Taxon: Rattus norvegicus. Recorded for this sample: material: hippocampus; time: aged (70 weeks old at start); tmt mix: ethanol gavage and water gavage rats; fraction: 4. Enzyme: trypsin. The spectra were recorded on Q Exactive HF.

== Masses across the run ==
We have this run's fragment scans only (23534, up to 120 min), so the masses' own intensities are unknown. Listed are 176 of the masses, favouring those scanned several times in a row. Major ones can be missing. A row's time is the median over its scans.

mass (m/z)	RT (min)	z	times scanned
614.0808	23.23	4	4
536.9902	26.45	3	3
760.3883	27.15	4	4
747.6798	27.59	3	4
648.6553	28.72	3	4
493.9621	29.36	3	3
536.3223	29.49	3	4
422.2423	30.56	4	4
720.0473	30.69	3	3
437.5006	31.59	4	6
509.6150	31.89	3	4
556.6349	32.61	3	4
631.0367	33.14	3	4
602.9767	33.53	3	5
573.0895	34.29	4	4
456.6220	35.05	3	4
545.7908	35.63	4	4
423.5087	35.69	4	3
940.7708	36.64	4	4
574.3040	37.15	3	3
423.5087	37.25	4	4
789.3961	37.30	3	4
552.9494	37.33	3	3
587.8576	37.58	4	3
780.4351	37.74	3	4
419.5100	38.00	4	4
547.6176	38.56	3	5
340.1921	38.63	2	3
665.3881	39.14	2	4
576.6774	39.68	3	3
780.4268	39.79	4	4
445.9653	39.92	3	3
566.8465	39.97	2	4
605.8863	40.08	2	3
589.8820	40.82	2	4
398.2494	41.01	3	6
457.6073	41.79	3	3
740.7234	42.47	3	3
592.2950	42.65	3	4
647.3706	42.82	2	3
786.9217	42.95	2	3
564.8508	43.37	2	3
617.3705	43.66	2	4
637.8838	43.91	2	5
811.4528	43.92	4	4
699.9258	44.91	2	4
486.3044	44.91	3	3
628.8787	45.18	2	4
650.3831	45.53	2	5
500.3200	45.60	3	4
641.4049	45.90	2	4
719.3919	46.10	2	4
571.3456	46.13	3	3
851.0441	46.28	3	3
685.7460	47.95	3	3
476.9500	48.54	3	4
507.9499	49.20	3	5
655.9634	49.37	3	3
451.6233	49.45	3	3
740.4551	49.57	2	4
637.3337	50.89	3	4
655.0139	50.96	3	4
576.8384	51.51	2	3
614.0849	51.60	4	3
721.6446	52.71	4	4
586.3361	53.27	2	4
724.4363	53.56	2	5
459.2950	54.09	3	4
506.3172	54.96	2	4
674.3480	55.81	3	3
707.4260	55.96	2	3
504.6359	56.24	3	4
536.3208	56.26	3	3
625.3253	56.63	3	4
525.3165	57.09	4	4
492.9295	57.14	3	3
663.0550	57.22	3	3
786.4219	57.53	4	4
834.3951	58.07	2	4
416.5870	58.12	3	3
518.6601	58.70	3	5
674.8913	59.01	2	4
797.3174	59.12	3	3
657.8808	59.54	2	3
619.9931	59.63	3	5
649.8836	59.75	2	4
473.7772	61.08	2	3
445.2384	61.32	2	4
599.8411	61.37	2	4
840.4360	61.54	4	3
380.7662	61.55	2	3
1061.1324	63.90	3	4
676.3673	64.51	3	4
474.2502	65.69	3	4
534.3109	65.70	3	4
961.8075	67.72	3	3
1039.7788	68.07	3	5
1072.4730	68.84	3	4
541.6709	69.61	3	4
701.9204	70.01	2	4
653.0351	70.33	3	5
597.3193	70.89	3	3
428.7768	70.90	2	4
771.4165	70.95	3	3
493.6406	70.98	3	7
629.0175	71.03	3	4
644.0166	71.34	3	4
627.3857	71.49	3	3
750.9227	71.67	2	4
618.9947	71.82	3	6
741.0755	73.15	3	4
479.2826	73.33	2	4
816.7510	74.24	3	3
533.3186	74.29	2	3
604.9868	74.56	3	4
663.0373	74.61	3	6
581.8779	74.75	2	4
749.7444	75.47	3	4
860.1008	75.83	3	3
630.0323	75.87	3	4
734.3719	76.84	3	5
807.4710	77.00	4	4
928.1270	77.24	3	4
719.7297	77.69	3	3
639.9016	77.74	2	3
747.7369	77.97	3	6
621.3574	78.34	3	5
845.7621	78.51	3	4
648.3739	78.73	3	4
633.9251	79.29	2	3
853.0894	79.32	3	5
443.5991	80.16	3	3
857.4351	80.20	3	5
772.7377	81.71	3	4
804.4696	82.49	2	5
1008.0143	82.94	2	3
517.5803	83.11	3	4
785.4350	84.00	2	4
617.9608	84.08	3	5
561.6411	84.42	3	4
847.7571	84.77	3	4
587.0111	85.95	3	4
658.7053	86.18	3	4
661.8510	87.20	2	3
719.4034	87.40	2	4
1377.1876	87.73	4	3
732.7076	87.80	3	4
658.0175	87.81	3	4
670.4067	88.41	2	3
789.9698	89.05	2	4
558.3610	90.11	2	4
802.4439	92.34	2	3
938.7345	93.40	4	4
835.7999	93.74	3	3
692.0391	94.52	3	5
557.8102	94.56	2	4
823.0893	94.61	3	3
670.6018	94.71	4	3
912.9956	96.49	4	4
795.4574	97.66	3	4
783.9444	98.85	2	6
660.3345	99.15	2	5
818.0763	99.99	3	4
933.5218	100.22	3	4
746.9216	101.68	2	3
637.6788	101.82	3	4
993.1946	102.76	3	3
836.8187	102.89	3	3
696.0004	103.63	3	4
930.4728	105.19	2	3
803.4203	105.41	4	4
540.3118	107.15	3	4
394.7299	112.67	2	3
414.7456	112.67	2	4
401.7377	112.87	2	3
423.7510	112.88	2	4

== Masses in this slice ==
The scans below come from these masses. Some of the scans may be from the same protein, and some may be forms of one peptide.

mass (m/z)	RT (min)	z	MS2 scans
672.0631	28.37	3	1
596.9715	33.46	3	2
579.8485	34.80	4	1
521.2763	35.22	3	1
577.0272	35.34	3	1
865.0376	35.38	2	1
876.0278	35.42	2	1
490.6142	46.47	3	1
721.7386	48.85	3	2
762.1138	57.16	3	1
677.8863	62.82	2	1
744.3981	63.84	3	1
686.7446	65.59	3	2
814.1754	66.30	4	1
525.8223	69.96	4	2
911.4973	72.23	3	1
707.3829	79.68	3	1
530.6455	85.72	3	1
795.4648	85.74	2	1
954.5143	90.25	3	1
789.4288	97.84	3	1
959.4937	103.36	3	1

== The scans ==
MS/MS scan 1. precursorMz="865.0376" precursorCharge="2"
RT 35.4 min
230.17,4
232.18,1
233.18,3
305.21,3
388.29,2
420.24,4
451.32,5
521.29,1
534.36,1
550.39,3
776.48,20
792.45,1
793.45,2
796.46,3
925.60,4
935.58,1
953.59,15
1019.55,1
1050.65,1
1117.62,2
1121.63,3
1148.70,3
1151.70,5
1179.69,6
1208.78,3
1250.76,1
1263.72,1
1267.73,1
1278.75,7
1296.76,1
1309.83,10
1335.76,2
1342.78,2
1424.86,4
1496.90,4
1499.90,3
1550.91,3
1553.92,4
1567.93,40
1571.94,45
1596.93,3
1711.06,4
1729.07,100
Marked peaks:
mz,ion
451.32,y1
550.39,y2
776.48,y4
1208.78,y5
1309.83,y6
420.24,b1
521.29,b2
953.59,b3
1050.65,b4
1179.69,b5
1278.75,b6
935.58,b3-H2O
925.60,a3
1250.76,a6
1729.07,precursor
305.21,cleaved tag
First choice: (+304.21)-DTK(+304.21)PEVK(+304.21)
Chance of being right: 0.99

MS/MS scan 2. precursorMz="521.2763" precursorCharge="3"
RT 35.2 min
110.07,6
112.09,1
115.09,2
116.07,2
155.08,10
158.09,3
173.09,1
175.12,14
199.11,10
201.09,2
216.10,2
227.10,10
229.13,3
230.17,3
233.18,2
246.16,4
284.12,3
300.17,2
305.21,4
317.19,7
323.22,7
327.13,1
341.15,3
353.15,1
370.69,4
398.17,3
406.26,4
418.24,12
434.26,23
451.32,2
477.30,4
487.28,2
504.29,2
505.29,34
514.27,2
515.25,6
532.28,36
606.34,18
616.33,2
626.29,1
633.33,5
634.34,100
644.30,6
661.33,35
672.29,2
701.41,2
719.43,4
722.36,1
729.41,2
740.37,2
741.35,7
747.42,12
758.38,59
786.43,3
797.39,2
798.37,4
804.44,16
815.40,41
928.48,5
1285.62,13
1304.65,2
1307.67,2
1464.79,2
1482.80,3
Marked peaks:
mz,ion
175.12,y1
246.16,y2
317.19,y3
418.24,y4
532.28,y5
661.33,y6
758.38,y7
815.40,y8
928.48,y9
434.26,b1
505.29,b2
634.34,b3
747.42,b4
804.44,b5
158.09,y1-NH3
229.13,y2-NH3
300.17,y3-NH3
514.27,y5-H2O
515.25,y5-NH3
644.30,y6-NH3
740.37,y7-H2O
741.35,y7-NH3
370.69,y7-H2O++
797.39,y8-H2O
798.37,y8-NH3
487.28,b2-H2O
616.33,b3-H2O
729.41,b4-H2O
786.43,b5-H2O
406.26,a1
477.30,a2
606.34,a3
719.43,a4
155.08,internal GP
173.09,internal TA
199.11,internal PE-CO
201.09,internal AE
216.10,internal NT
227.10,internal PE
284.12,internal GPE
341.15,internal PEN
398.17,internal GPEN
112.09,imm(R-NH3)
305.21,cleaved tag
First choice: (+304.21)-EAELGPENTAAR
Chance of being right: 0.99

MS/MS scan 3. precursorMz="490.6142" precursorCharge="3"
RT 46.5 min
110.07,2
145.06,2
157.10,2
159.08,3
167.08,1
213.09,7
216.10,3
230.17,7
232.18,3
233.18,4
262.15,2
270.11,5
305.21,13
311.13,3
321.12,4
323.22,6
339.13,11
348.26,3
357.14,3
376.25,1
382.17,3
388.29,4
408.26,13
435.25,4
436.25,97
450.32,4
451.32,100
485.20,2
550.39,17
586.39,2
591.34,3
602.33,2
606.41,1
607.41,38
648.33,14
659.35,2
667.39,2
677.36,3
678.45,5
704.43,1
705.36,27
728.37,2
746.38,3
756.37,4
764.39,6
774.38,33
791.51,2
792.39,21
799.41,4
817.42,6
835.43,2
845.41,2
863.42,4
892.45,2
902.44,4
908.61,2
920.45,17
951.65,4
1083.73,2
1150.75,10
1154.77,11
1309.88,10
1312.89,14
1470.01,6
Marked peaks:
mz,ion
451.32,y1
550.39,y2
607.41,y3
678.45,y4
436.25,b1
648.33,b3
705.36,b4
792.39,b5
863.42,b6
920.45,b7
774.38,b5-H2O
845.41,b6-H2O
902.44,b7-H2O
408.26,a1
677.36,a4
764.39,a5
835.43,a6
892.45,a7
145.06,internal GS
157.10,internal GV
159.08,internal SA
213.09,internal PN(+0.98)
216.10,internal GSA
270.11,internal PN(+0.98)G
357.14,internal PN(+0.98)GS
485.20,internal PN(+0.98)GSAG
305.21,cleaved tag
First choice: (+304.21)-MPN(+0.98)GSAGVK(+304.21)
Chance of being right: 0.98

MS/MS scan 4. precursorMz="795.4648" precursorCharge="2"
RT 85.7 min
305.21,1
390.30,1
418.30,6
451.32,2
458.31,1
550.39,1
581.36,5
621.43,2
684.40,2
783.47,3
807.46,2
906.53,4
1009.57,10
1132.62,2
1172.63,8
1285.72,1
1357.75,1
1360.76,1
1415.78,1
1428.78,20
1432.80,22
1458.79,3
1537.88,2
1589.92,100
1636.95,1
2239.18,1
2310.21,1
Marked peaks:
mz,ion
458.31,y4
684.40,y6
783.47,y7
1009.57,y9
1172.63,y10
418.30,b1
581.36,b2
807.46,b4
906.53,b5
1132.62,b7
390.30,a1
1589.92,precursor
305.21,cleaved tag
First choice: (+304.21)-LYPEVPEILGR
Chance of being right: 0.99

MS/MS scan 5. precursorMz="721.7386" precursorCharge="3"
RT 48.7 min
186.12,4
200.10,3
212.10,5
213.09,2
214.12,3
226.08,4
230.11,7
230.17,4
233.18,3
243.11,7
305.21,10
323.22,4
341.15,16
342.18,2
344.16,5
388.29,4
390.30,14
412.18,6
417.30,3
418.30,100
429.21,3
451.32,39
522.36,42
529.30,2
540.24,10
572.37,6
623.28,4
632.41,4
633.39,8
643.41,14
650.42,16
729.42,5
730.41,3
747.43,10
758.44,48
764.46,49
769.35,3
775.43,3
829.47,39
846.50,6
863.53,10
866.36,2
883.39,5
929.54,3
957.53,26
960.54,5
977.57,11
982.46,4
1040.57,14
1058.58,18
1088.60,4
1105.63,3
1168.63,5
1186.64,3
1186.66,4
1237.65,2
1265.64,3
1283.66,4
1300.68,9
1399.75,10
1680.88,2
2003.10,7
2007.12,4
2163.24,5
Marked peaks:
mz,ion
451.32,y1
522.36,y2
650.42,y3
764.46,y4
863.53,y5
977.57,y6
1105.63,y7
418.30,b1
572.37,b3
643.41,b4
758.44,b5
829.47,b6
957.53,b7
1058.58,b8
1186.64,b9
1300.68,b10
1399.75,b11
632.41,y3-H2O
633.39,y3-NH3
747.43,y4-NH3
846.50,y5-NH3
960.54,y6-NH3
1088.60,y7-NH3
1040.57,b8-H2O
1168.63,b9-H2O
1283.66,b10-NH3
390.30,a1
929.54,a7
186.12,internal NV-CO
200.10,internal AQ
212.10,internal QT-H2O
214.12,internal NV
230.11,internal QT
243.11,internal QN
341.15,internal PGAD
342.18,internal QNV
344.16,internal TQN
412.18,internal PGADA
429.21,internal AQTQ
540.24,internal PGADAQ
305.21,cleaved tag
First choice: (+304.21)-IPGADAQTQNVNQAK(+304.21)
Chance of being right: 0.99

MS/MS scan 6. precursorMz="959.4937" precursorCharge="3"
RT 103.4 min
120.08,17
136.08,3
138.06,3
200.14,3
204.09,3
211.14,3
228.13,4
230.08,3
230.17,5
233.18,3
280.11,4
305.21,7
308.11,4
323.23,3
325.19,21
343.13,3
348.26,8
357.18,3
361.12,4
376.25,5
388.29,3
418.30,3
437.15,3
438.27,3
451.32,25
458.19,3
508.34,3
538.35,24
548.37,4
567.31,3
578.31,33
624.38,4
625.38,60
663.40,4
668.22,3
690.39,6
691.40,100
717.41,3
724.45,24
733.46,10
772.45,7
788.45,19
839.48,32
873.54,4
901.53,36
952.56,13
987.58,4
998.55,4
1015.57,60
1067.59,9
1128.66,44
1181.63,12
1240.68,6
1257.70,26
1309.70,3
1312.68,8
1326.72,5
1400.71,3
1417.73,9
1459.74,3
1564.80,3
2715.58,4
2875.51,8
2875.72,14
Marked peaks:
mz,ion
451.32,y1
538.35,y2
625.38,y3
724.45,y4
839.48,y5
952.56,y6
1067.59,y7
1181.63,y8
1312.68,y9
1459.74,y10
376.25,b1
578.31,b3
691.40,b4
788.45,b5
901.53,b6
1015.57,b7
1128.66,b8
1257.70,b9
1417.73,b10
1564.80,b11
998.55,b7-NH3
1240.68,b9-NH3
1400.71,b10-NH3
348.26,a1
663.40,a4
873.54,a6
987.58,a7
200.14,internal LN-CO
211.14,internal LP
228.13,internal LN
230.08,internal ND
280.11,internal C(+57.02)F-CO
308.11,internal C(+57.02)F
325.19,internal PLN
357.18,internal NIE
361.12,internal MND
437.15,internal EC(+57.02)F
438.27,internal LPLN
458.19,internal NDLD
567.31,internal PLNIE
120.08,imm(F)
305.21,cleaved tag
First choice: (+304.21)-ASDLPLNIEC(+57.02)FMNDLDVSSK(+304.21)
Chance of being right: 0.99

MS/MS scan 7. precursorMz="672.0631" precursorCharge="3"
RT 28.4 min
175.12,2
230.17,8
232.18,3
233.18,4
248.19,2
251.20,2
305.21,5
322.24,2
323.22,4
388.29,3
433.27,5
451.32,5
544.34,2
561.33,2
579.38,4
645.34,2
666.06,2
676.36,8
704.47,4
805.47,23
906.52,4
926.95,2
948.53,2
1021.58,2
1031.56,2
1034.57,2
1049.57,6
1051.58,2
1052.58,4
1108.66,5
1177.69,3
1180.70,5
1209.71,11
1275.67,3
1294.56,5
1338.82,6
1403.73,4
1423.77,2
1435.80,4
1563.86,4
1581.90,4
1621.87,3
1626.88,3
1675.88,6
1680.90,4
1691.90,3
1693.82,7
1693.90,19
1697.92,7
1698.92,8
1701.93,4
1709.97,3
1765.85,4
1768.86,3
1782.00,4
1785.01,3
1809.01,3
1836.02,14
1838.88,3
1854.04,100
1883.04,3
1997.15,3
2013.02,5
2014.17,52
Marked peaks:
mz,ion
451.32,y1
579.38,y2
805.47,y4
906.52,y5
1338.82,y6
1581.90,y8
433.27,b1
561.33,b2
676.36,b3
1108.66,b4
1209.71,b5
1435.80,b7
1563.86,b8
666.06,precursor-H2O+++
2014.17,precursor
305.21,cleaved tag
First choice: (+304.21)-QQDK(+304.21)TPEQK(+304.21)
Chance of being right: 0.99

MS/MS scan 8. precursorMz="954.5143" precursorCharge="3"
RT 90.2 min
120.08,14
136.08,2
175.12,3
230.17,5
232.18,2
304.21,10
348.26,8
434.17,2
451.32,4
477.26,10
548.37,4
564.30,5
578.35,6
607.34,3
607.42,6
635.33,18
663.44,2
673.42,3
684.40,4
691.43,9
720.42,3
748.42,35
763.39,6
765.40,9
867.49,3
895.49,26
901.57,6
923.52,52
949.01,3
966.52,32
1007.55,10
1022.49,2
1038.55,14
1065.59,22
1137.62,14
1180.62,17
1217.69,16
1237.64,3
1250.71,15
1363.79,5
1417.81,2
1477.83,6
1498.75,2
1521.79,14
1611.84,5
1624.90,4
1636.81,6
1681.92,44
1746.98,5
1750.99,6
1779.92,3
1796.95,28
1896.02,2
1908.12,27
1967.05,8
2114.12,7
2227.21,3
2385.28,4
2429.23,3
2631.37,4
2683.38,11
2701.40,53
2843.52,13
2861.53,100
Marked peaks:
mz,ion
451.32,y1
607.42,y2
304.21,y2++
923.52,y6
1038.55,y7
1137.62,y8
1250.71,y9
1363.79,y10
1477.83,y11
1624.90,y12
1681.92,y13
1796.95,y14
1896.02,y15
1967.05,y16
2114.12,y17
2227.21,y18
2385.28,y20
477.26,b2
564.30,b3
635.33,b4
748.42,b5
895.49,b6
966.52,b7
1065.59,b8
1180.62,b9
1237.64,b10
1498.75,b12
1611.84,b13
1779.92,y14-NH3
607.34,a4
720.42,a5
867.49,a6
2861.53,precursor
434.17,internal N(+0.98)GFN
120.08,imm(F)
First choice: (+304.21)-GDSALFAVN(+0.98)GFNILVDGGSDRK(+304.21)
Chance of being right: 0.99

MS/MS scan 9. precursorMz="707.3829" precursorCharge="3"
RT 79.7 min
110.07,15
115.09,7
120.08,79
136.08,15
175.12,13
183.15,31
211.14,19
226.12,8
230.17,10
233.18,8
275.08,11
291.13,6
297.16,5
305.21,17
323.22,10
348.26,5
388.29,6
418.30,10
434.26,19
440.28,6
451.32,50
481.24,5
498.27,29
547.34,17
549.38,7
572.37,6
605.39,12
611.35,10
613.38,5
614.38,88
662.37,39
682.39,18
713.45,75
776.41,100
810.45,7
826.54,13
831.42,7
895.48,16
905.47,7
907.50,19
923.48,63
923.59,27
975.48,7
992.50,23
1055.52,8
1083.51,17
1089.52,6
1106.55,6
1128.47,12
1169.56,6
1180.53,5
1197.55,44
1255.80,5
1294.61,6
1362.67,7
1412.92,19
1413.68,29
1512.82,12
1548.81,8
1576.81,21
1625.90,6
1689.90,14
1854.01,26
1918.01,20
Marked peaks:
mz,ion
451.32,y1
614.38,y2
713.45,y3
826.54,y4
923.59,y5
434.26,b1
547.34,b2
662.37,b3
776.41,b4
923.48,b5
1083.51,b6
1197.55,b7
1294.61,b8
905.47,b5-H2O
1180.53,b7-NH3
895.48,a5
1055.52,a6
1169.56,a7
183.15,internal PI-CO
211.14,internal PI
275.08,internal C(+57.02)N
120.08,imm(F)
136.08,imm(Y)
305.21,cleaved tag
First choice: (+304.21)-ELDNFC(+57.02)NPIVYK(+304.21)
Chance of being right: 0.99

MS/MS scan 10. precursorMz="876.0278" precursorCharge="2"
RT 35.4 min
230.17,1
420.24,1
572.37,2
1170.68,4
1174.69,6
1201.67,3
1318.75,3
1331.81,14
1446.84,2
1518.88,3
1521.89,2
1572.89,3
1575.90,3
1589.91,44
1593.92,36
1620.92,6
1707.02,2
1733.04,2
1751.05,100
Marked peaks:
mz,ion
1331.81,y6
420.24,b1
1201.67,b5
1751.05,precursor
First choice: (+304.21)-DTK(+304.21)PEVK(+304.21) with a sodium ion in place of a proton (+21.982 Da) (unlocalised)
Chance of being right: 0.35
Other candidates: something unlisted (0.65)

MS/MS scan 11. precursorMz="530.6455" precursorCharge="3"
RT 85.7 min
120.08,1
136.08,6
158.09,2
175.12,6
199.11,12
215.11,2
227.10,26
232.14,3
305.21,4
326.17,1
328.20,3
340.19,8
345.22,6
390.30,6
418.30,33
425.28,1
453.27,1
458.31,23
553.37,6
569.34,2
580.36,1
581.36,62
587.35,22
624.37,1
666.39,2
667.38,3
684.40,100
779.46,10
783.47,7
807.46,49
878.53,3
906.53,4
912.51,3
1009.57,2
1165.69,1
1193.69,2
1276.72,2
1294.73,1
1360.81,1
Same neutral mass as scan 4, in a different charge state and at about the same time. Recurring here: scan 4's b1, b2, b4, b5, y4, y6, y7 and y9.
Marked peaks:
mz,ion
175.12,y1
232.14,y2
345.22,y3
458.31,y4
587.35,y5
684.40,y6
783.47,y7
912.51,y8
1009.57,y9
418.30,b1
581.36,b2
807.46,b4
906.53,b5
158.09,y1-NH3
215.11,y2-NH3
328.20,y3-NH3
569.34,y5-H2O
666.39,y6-H2O
667.38,y6-NH3
390.30,a1
553.37,a2
779.46,a4
878.53,a5
199.11,internal PE-CO
227.10,internal PE
326.17,internal PEV
340.19,internal PEI
453.27,internal PEIL
136.08,imm(Y)
305.21,cleaved tag
First choice: (+304.21)-LYPEVPEILGR
Chance of being right: 0.99

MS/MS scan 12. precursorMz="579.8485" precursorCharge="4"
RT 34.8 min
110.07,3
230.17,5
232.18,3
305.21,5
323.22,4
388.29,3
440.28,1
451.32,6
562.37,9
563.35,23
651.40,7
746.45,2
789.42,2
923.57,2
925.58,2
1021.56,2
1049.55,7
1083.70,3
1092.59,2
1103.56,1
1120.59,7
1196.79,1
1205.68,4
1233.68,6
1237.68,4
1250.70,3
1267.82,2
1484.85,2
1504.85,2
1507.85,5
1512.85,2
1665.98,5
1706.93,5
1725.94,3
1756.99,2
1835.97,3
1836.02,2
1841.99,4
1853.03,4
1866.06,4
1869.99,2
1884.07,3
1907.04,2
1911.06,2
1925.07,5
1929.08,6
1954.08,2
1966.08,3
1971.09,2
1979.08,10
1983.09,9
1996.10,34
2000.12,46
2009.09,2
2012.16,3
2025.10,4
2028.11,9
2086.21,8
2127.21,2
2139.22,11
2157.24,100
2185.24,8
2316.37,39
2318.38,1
Marked peaks:
mz,ion
451.32,y1
651.40,y3
1083.70,y4
1196.79,y5
1267.82,y6
1756.99,y11
746.45,b4
1049.55,b7
1120.59,b8
1233.68,b9
1665.98,b10
1866.06,b12
1103.56,b8-NH3
1021.56,a7
1092.59,a8
1205.68,a9
2316.37,precursor
305.21,cleaved tag
First choice: (+304.21)-VRGESSEALK(+304.21)AEK(+304.21)
Chance of being right: 0.90

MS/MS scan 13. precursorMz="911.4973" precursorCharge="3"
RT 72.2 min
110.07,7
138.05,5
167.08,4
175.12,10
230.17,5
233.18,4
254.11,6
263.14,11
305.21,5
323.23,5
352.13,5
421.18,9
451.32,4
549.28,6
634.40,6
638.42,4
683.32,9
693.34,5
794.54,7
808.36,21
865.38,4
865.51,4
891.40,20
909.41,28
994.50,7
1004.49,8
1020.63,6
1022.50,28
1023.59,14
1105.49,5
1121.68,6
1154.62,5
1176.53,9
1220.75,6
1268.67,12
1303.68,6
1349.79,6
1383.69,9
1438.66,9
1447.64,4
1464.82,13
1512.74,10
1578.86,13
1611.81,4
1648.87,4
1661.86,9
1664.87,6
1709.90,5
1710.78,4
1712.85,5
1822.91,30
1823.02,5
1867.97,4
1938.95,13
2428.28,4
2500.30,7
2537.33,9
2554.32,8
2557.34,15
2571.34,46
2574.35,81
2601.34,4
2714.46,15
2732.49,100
Marked peaks:
mz,ion
175.12,y1
865.51,y7
1023.59,y9
1154.62,y10
1268.67,y11
1383.69,y12
1512.74,y13
1611.81,y14
1712.85,y15
1938.95,y17
794.54,b2
1020.63,b4
1121.68,b5
1220.75,b6
1349.79,b7
1464.82,b8
1578.86,b9
1709.90,b10
1867.97,b12
2428.28,b17-NH3
2732.49,precursor
305.21,cleaved tag
First choice: (+304.21)-GK(+304.21)PETVEDNMGTYSTLLIR
Chance of being right: 0.99

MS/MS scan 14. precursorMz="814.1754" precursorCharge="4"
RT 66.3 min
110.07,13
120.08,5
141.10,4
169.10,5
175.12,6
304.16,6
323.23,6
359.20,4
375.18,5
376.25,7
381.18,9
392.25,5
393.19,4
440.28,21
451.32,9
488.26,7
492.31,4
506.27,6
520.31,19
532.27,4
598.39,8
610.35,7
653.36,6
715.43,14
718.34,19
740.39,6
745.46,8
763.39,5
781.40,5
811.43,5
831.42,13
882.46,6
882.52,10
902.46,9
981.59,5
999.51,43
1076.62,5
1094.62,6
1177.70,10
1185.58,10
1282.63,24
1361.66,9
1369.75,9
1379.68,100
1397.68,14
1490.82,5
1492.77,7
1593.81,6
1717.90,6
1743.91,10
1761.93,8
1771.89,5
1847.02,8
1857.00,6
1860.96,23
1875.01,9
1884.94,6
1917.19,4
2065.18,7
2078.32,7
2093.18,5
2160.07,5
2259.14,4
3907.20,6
Marked peaks:
mz,ion
175.12,y1
304.16,y2
532.27,y4
718.34,y6
831.42,y7
902.46,y8
999.51,y9
1185.58,y11
1282.63,y12
1379.68,y13
1492.77,y14
1593.81,y15
1884.94,y18
2160.07,y21
2259.14,y22
1094.62,b8
1369.75,b11
1761.93,b15
1875.01,b16
1361.66,y13-H2O
1743.91,b15-H2O
1857.00,b16-H2O
1847.02,a16
141.10,internal AP-CO
169.10,internal AP
381.18,internal PPGE
393.19,internal PGHT
506.27,internal PGHTL
110.07,imm(H)
120.08,imm(F)
First choice: (+304.21)-LSGQYAAVFGAPGHTLPPGEPALGEVEER
Chance of being right: 0.99

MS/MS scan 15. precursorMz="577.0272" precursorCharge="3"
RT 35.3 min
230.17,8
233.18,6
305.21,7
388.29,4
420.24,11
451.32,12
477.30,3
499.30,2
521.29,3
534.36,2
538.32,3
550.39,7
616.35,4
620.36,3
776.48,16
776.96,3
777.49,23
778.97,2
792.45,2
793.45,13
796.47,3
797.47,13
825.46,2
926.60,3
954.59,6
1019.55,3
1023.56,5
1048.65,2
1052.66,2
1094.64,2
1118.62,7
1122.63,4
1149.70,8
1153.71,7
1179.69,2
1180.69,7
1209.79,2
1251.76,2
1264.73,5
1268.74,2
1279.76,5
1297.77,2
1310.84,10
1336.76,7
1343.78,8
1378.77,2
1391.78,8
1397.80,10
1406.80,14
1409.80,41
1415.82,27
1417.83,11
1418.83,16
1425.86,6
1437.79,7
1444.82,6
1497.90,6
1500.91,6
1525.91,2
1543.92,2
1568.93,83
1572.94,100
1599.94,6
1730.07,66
The same neutral mass as scan 1, at another charge and at about the same time. Recurring here: that scan's b1, b2, b5, y1, y2 and y4.
Marked peaks:
mz,ion
451.32,y1
550.39,y2
776.48,y4
420.24,b1
521.29,b2
477.30,b3++
1179.69,b5
305.21,cleaved tag
First choice: (+304.21)-DTK(+304.21)PEVK(+304.21)
Chance of being right: 0.90

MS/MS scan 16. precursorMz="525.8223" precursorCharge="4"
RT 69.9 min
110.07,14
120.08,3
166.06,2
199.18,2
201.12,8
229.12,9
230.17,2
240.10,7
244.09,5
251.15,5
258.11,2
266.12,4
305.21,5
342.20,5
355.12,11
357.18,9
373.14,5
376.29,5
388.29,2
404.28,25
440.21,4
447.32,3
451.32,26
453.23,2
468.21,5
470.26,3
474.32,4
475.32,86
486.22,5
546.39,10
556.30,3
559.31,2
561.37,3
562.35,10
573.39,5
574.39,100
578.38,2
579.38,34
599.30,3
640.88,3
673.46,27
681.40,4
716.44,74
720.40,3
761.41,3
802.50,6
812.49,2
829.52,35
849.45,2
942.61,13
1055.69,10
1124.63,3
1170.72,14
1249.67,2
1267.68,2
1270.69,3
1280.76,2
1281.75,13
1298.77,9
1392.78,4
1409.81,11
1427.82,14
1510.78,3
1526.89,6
Marked peaks:
mz,ion
451.32,y1
579.38,y2
716.44,y3
829.52,y4
942.61,y5
1055.69,y6
1170.72,y7
1298.77,y8
1427.82,y9
1526.89,y10
404.28,b1
475.32,b2
574.39,b3
673.46,b4
802.50,b5
561.37,y2-H2O
562.35,y2-NH3
812.49,y4-NH3
1280.76,y8-H2O
1281.75,y8-NH3
640.88,y8-H2O++
1409.81,y9-H2O
376.29,a1
447.32,a2
546.39,a3
201.12,internal VE-CO
229.12,internal VE
240.10,internal EQ-H2O
244.09,internal QD
251.15,internal IH
258.11,internal EQ
266.12,internal HQ
342.20,internal DLI
355.12,internal EQD-H2O
357.18,internal VEQ
373.14,internal EQD
470.26,internal QDLI
486.22,internal EQDL
110.07,imm(H)
305.21,cleaved tag
First choice: (+304.21)-VAVVEQDLIIHQK(+304.21)
Chance of being right: 0.99

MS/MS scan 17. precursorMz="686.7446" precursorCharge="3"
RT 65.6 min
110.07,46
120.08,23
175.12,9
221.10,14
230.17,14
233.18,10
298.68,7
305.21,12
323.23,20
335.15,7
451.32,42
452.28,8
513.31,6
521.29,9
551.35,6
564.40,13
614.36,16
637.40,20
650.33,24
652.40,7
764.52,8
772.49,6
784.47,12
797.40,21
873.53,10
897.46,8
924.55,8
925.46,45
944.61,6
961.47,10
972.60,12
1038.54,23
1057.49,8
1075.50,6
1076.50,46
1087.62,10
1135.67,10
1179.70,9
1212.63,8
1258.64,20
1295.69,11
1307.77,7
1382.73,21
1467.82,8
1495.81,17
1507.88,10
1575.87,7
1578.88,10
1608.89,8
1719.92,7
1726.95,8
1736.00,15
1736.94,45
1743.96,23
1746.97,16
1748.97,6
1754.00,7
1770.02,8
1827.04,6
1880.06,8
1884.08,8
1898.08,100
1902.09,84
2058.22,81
Marked peaks: nothing assigned
First choice: no reliable match

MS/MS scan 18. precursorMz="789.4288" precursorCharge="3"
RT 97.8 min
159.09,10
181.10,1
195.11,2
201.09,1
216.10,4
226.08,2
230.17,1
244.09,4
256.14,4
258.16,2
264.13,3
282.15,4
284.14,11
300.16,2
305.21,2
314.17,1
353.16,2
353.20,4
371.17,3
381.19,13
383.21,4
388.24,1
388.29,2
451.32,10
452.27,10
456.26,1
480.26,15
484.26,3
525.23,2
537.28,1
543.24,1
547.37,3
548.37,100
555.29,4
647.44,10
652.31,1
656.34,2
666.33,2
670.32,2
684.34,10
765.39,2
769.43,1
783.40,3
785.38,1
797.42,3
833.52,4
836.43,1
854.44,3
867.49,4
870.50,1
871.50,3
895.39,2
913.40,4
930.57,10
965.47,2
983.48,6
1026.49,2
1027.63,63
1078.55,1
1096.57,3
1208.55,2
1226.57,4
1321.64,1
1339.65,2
Marked peaks:
mz,ion
451.32,y1
548.37,y2
647.44,y3
833.52,y4
930.57,y5
1027.63,y6
244.09,b2
543.24,b5
913.40,b8
1026.49,b9
1226.57,b11
1339.65,b12
226.08,b2-H2O
525.23,b5-H2O
895.39,b8-H2O
1208.55,b11-H2O
1321.64,b12-H2O
216.10,a2
195.11,internal PP
201.09,internal AE
256.14,internal PW-CO
282.15,internal PTT-H2O
284.14,internal PW
300.16,internal PTT
314.17,internal LAE
353.16,internal PSW-H2O
371.17,internal PSW
381.19,internal PPW
383.21,internal PWV
480.26,internal PPWV
484.26,internal PSWL
555.29,internal PSWLA
670.32,internal PTTPSW
684.34,internal PSWLAE
159.09,imm(W)
305.21,cleaved tag
First choice: NEPTTPSWLAEIPPWVPK(+304.21)
Chance of being right: 0.99

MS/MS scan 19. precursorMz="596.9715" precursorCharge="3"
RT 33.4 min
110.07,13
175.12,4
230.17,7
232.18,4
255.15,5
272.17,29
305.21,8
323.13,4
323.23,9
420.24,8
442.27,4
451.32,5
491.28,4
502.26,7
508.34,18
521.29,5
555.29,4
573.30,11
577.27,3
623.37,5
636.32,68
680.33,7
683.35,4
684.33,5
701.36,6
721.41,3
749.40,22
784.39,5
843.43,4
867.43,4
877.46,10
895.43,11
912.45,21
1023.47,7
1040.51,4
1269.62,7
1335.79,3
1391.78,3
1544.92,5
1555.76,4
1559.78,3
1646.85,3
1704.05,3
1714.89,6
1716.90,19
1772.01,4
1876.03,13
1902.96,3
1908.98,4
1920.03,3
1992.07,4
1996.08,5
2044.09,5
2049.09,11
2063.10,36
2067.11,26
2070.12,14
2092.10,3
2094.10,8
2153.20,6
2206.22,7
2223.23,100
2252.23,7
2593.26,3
Marked peaks:
mz,ion
175.12,y1
272.17,y2
502.26,y4
573.30,y5
701.36,y6
784.39,y7
912.45,y8
1040.51,y9
420.24,b1
521.29,b2
636.32,b3
749.40,b4
877.46,b5
255.15,y2-NH3
555.29,y5-H2O
683.35,y6-H2O
684.33,y6-NH3
895.43,y8-NH3
721.41,a4
305.21,cleaved tag
First choice: (+304.21)-DTDLQQT(-18.01)QATEPR
Chance of being right: 0.90

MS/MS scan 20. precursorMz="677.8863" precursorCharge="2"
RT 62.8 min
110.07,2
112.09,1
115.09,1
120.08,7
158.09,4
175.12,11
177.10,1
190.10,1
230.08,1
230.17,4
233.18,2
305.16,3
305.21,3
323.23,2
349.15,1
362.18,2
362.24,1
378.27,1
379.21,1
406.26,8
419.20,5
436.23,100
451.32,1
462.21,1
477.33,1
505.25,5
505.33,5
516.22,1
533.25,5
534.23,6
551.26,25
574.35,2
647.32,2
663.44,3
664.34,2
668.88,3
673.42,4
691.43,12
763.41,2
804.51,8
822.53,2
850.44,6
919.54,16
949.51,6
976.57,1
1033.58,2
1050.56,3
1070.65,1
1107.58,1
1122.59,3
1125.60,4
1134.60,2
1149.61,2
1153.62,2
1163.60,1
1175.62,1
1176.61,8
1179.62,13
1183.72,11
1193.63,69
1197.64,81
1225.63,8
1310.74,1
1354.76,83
Marked peaks: nothing assigned
First choice: no confident match

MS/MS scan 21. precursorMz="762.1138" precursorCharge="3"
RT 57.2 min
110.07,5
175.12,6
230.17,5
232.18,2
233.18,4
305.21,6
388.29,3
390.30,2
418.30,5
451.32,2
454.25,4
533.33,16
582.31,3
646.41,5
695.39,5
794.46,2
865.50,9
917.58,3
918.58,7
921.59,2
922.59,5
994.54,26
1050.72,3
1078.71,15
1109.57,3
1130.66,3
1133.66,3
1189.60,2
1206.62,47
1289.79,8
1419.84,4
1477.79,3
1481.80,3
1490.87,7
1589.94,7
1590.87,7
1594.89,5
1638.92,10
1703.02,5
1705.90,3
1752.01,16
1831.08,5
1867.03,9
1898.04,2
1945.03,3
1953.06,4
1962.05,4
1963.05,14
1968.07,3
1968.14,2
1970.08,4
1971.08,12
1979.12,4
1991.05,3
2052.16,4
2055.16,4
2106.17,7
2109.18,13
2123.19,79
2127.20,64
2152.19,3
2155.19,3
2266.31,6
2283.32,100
Marked peaks:
mz,ion
175.12,y1
454.25,y4
582.31,y5
695.39,y6
794.46,y7
865.50,y8
994.54,y9
1109.57,y10
1206.62,y11
1638.92,y12
1752.01,y13
1867.03,y14
418.30,b1
533.33,b2
646.41,b3
1078.71,b4
1419.84,b7
1490.87,b8
1589.94,b9
1703.02,b10
1831.08,b11
1968.14,b12
1189.60,y11-NH3
390.30,a1
1050.72,a4
110.07,imm(H)
305.21,cleaved tag
First choice: (+304.21)-LDIK(+304.21)PDEAVLQHAAR
Chance of being right: 0.99

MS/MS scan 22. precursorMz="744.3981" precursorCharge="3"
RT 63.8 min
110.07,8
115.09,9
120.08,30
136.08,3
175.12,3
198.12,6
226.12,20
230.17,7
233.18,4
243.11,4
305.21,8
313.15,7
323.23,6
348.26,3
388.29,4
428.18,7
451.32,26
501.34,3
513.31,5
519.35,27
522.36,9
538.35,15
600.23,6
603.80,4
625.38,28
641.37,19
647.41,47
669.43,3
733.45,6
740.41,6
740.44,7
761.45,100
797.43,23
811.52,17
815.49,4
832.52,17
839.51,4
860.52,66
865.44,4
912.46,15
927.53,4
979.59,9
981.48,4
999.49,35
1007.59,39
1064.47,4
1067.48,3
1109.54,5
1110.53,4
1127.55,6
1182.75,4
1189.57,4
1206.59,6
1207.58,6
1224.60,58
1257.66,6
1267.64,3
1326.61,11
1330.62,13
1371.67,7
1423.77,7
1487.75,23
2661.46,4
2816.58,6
Marked peaks:
mz,ion
451.32,y1
538.35,y2
625.38,y3
740.41,y4
797.43,y5
912.46,y6
999.49,y7
1127.55,y8
1224.60,y9
1371.67,y10
519.35,b2
647.41,b3
761.45,b4
860.52,b5
1007.59,b6
981.48,y7-H2O
1109.54,y8-H2O
1110.53,y8-NH3
1206.59,y9-H2O
1207.58,y9-NH3
603.80,y9-H2O++
501.34,b2-H2O
733.45,a4
832.52,a5
979.59,a6
198.12,internal PQ-CO
226.12,internal PQ
243.11,internal QN
313.15,internal PQS
428.18,internal PQSD
600.23,internal PQSDGD
120.08,imm(F)
305.21,cleaved tag
First choice: (+304.21)-TIQNVFPQSDGDSSK(+304.21)
Chance of being right: 0.99

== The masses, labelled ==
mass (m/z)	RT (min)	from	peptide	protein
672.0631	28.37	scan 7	(+304.21)-QQDK(+304.21)TPEQK(+304.21)	Map1a
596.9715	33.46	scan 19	(+304.21)-DTDLQQT(-18.01)QATEPR	Map1a
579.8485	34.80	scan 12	(+304.21)-VRGESSEALK(+304.21)AEK(+304.21)	Map1a
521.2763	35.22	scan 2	(+304.21)-EAELGPENTAAR	Map1a
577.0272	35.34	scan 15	(+304.21)-DTK(+304.21)PEVK(+304.21)	Map1a
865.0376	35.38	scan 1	(+304.21)-DTK(+304.21)PEVK(+304.21)	Map1a
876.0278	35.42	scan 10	(+304.21)-DTK(+304.21)PEVK(+304.21) and a sodium ion in place of a proton (+21.982 Da), position not fixed by the fragments (only a guess)	Map1a, if the peptide is right
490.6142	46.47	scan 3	(+304.21)-MPN(+0.98)GSAGVK(+304.21)	Hspa4l
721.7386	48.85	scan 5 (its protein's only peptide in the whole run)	(+304.21)-IPGADAQTQNVNQAK(+304.21)	Maged1 (rests on one peptide)
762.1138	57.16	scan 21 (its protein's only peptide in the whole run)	(+304.21)-LDIK(+304.21)PDEAVLQHAAR	Ajm1 (rests on one peptide)
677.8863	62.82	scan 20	not assigned	-
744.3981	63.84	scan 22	(+304.21)-TIQNVFPQSDGDSSK(+304.21)	Hspa4l
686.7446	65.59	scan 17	not assigned	-
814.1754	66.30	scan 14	(+304.21)-LSGQYAAVFGAPGHTLPPGEPALGEVEER	Map1a
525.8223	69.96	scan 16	(+304.21)-VAVVEQDLIIHQK(+304.21)	Map1a
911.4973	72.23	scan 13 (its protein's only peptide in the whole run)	(+304.21)-GK(+304.21)PETVEDNMGTYSTLLIR	Samd9l (rests on one peptide)
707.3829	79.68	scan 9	(+304.21)-ELDNFC(+57.02)NPIVYK(+304.21)	Hspa4l
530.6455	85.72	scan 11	(+304.21)-LYPEVPEILGR	Mdp1
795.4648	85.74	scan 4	(+304.21)-LYPEVPEILGR	Mdp1
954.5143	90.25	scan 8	(+304.21)-GDSALFAVN(+0.98)GFNILVDGGSDRK(+304.21)	Map1a
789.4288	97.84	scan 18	NEPTTPSWLAEIPPWVPK(+304.21)	Map1a
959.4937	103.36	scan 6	(+304.21)-ASDLPLNIEC(+57.02)FMNDLDVSSK(+304.21)	Hspa4l

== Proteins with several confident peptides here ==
- Scans 1, 2, 7, 8, 12, 14, 15, 16, 18 and 19: 9 peptides of Microtubule-associated protein 1A (Map1a, P34926). These scans cover residues 48-69, 380-392, 451-457, 629-640, 949-977, 1346-1358, 1371-1379, 1426-1438 and 1797-1814 of its 2774 residues. Scan 10 may belong here too.
- Scans 3, 6, 9 and 22: 4 peptides of Heat shock 70 kDa protein 4L (Hspa4l, F7F2F3). These scans cover residues 273-281, 460-479, 642-656 and 956-967 of its 1017 residues.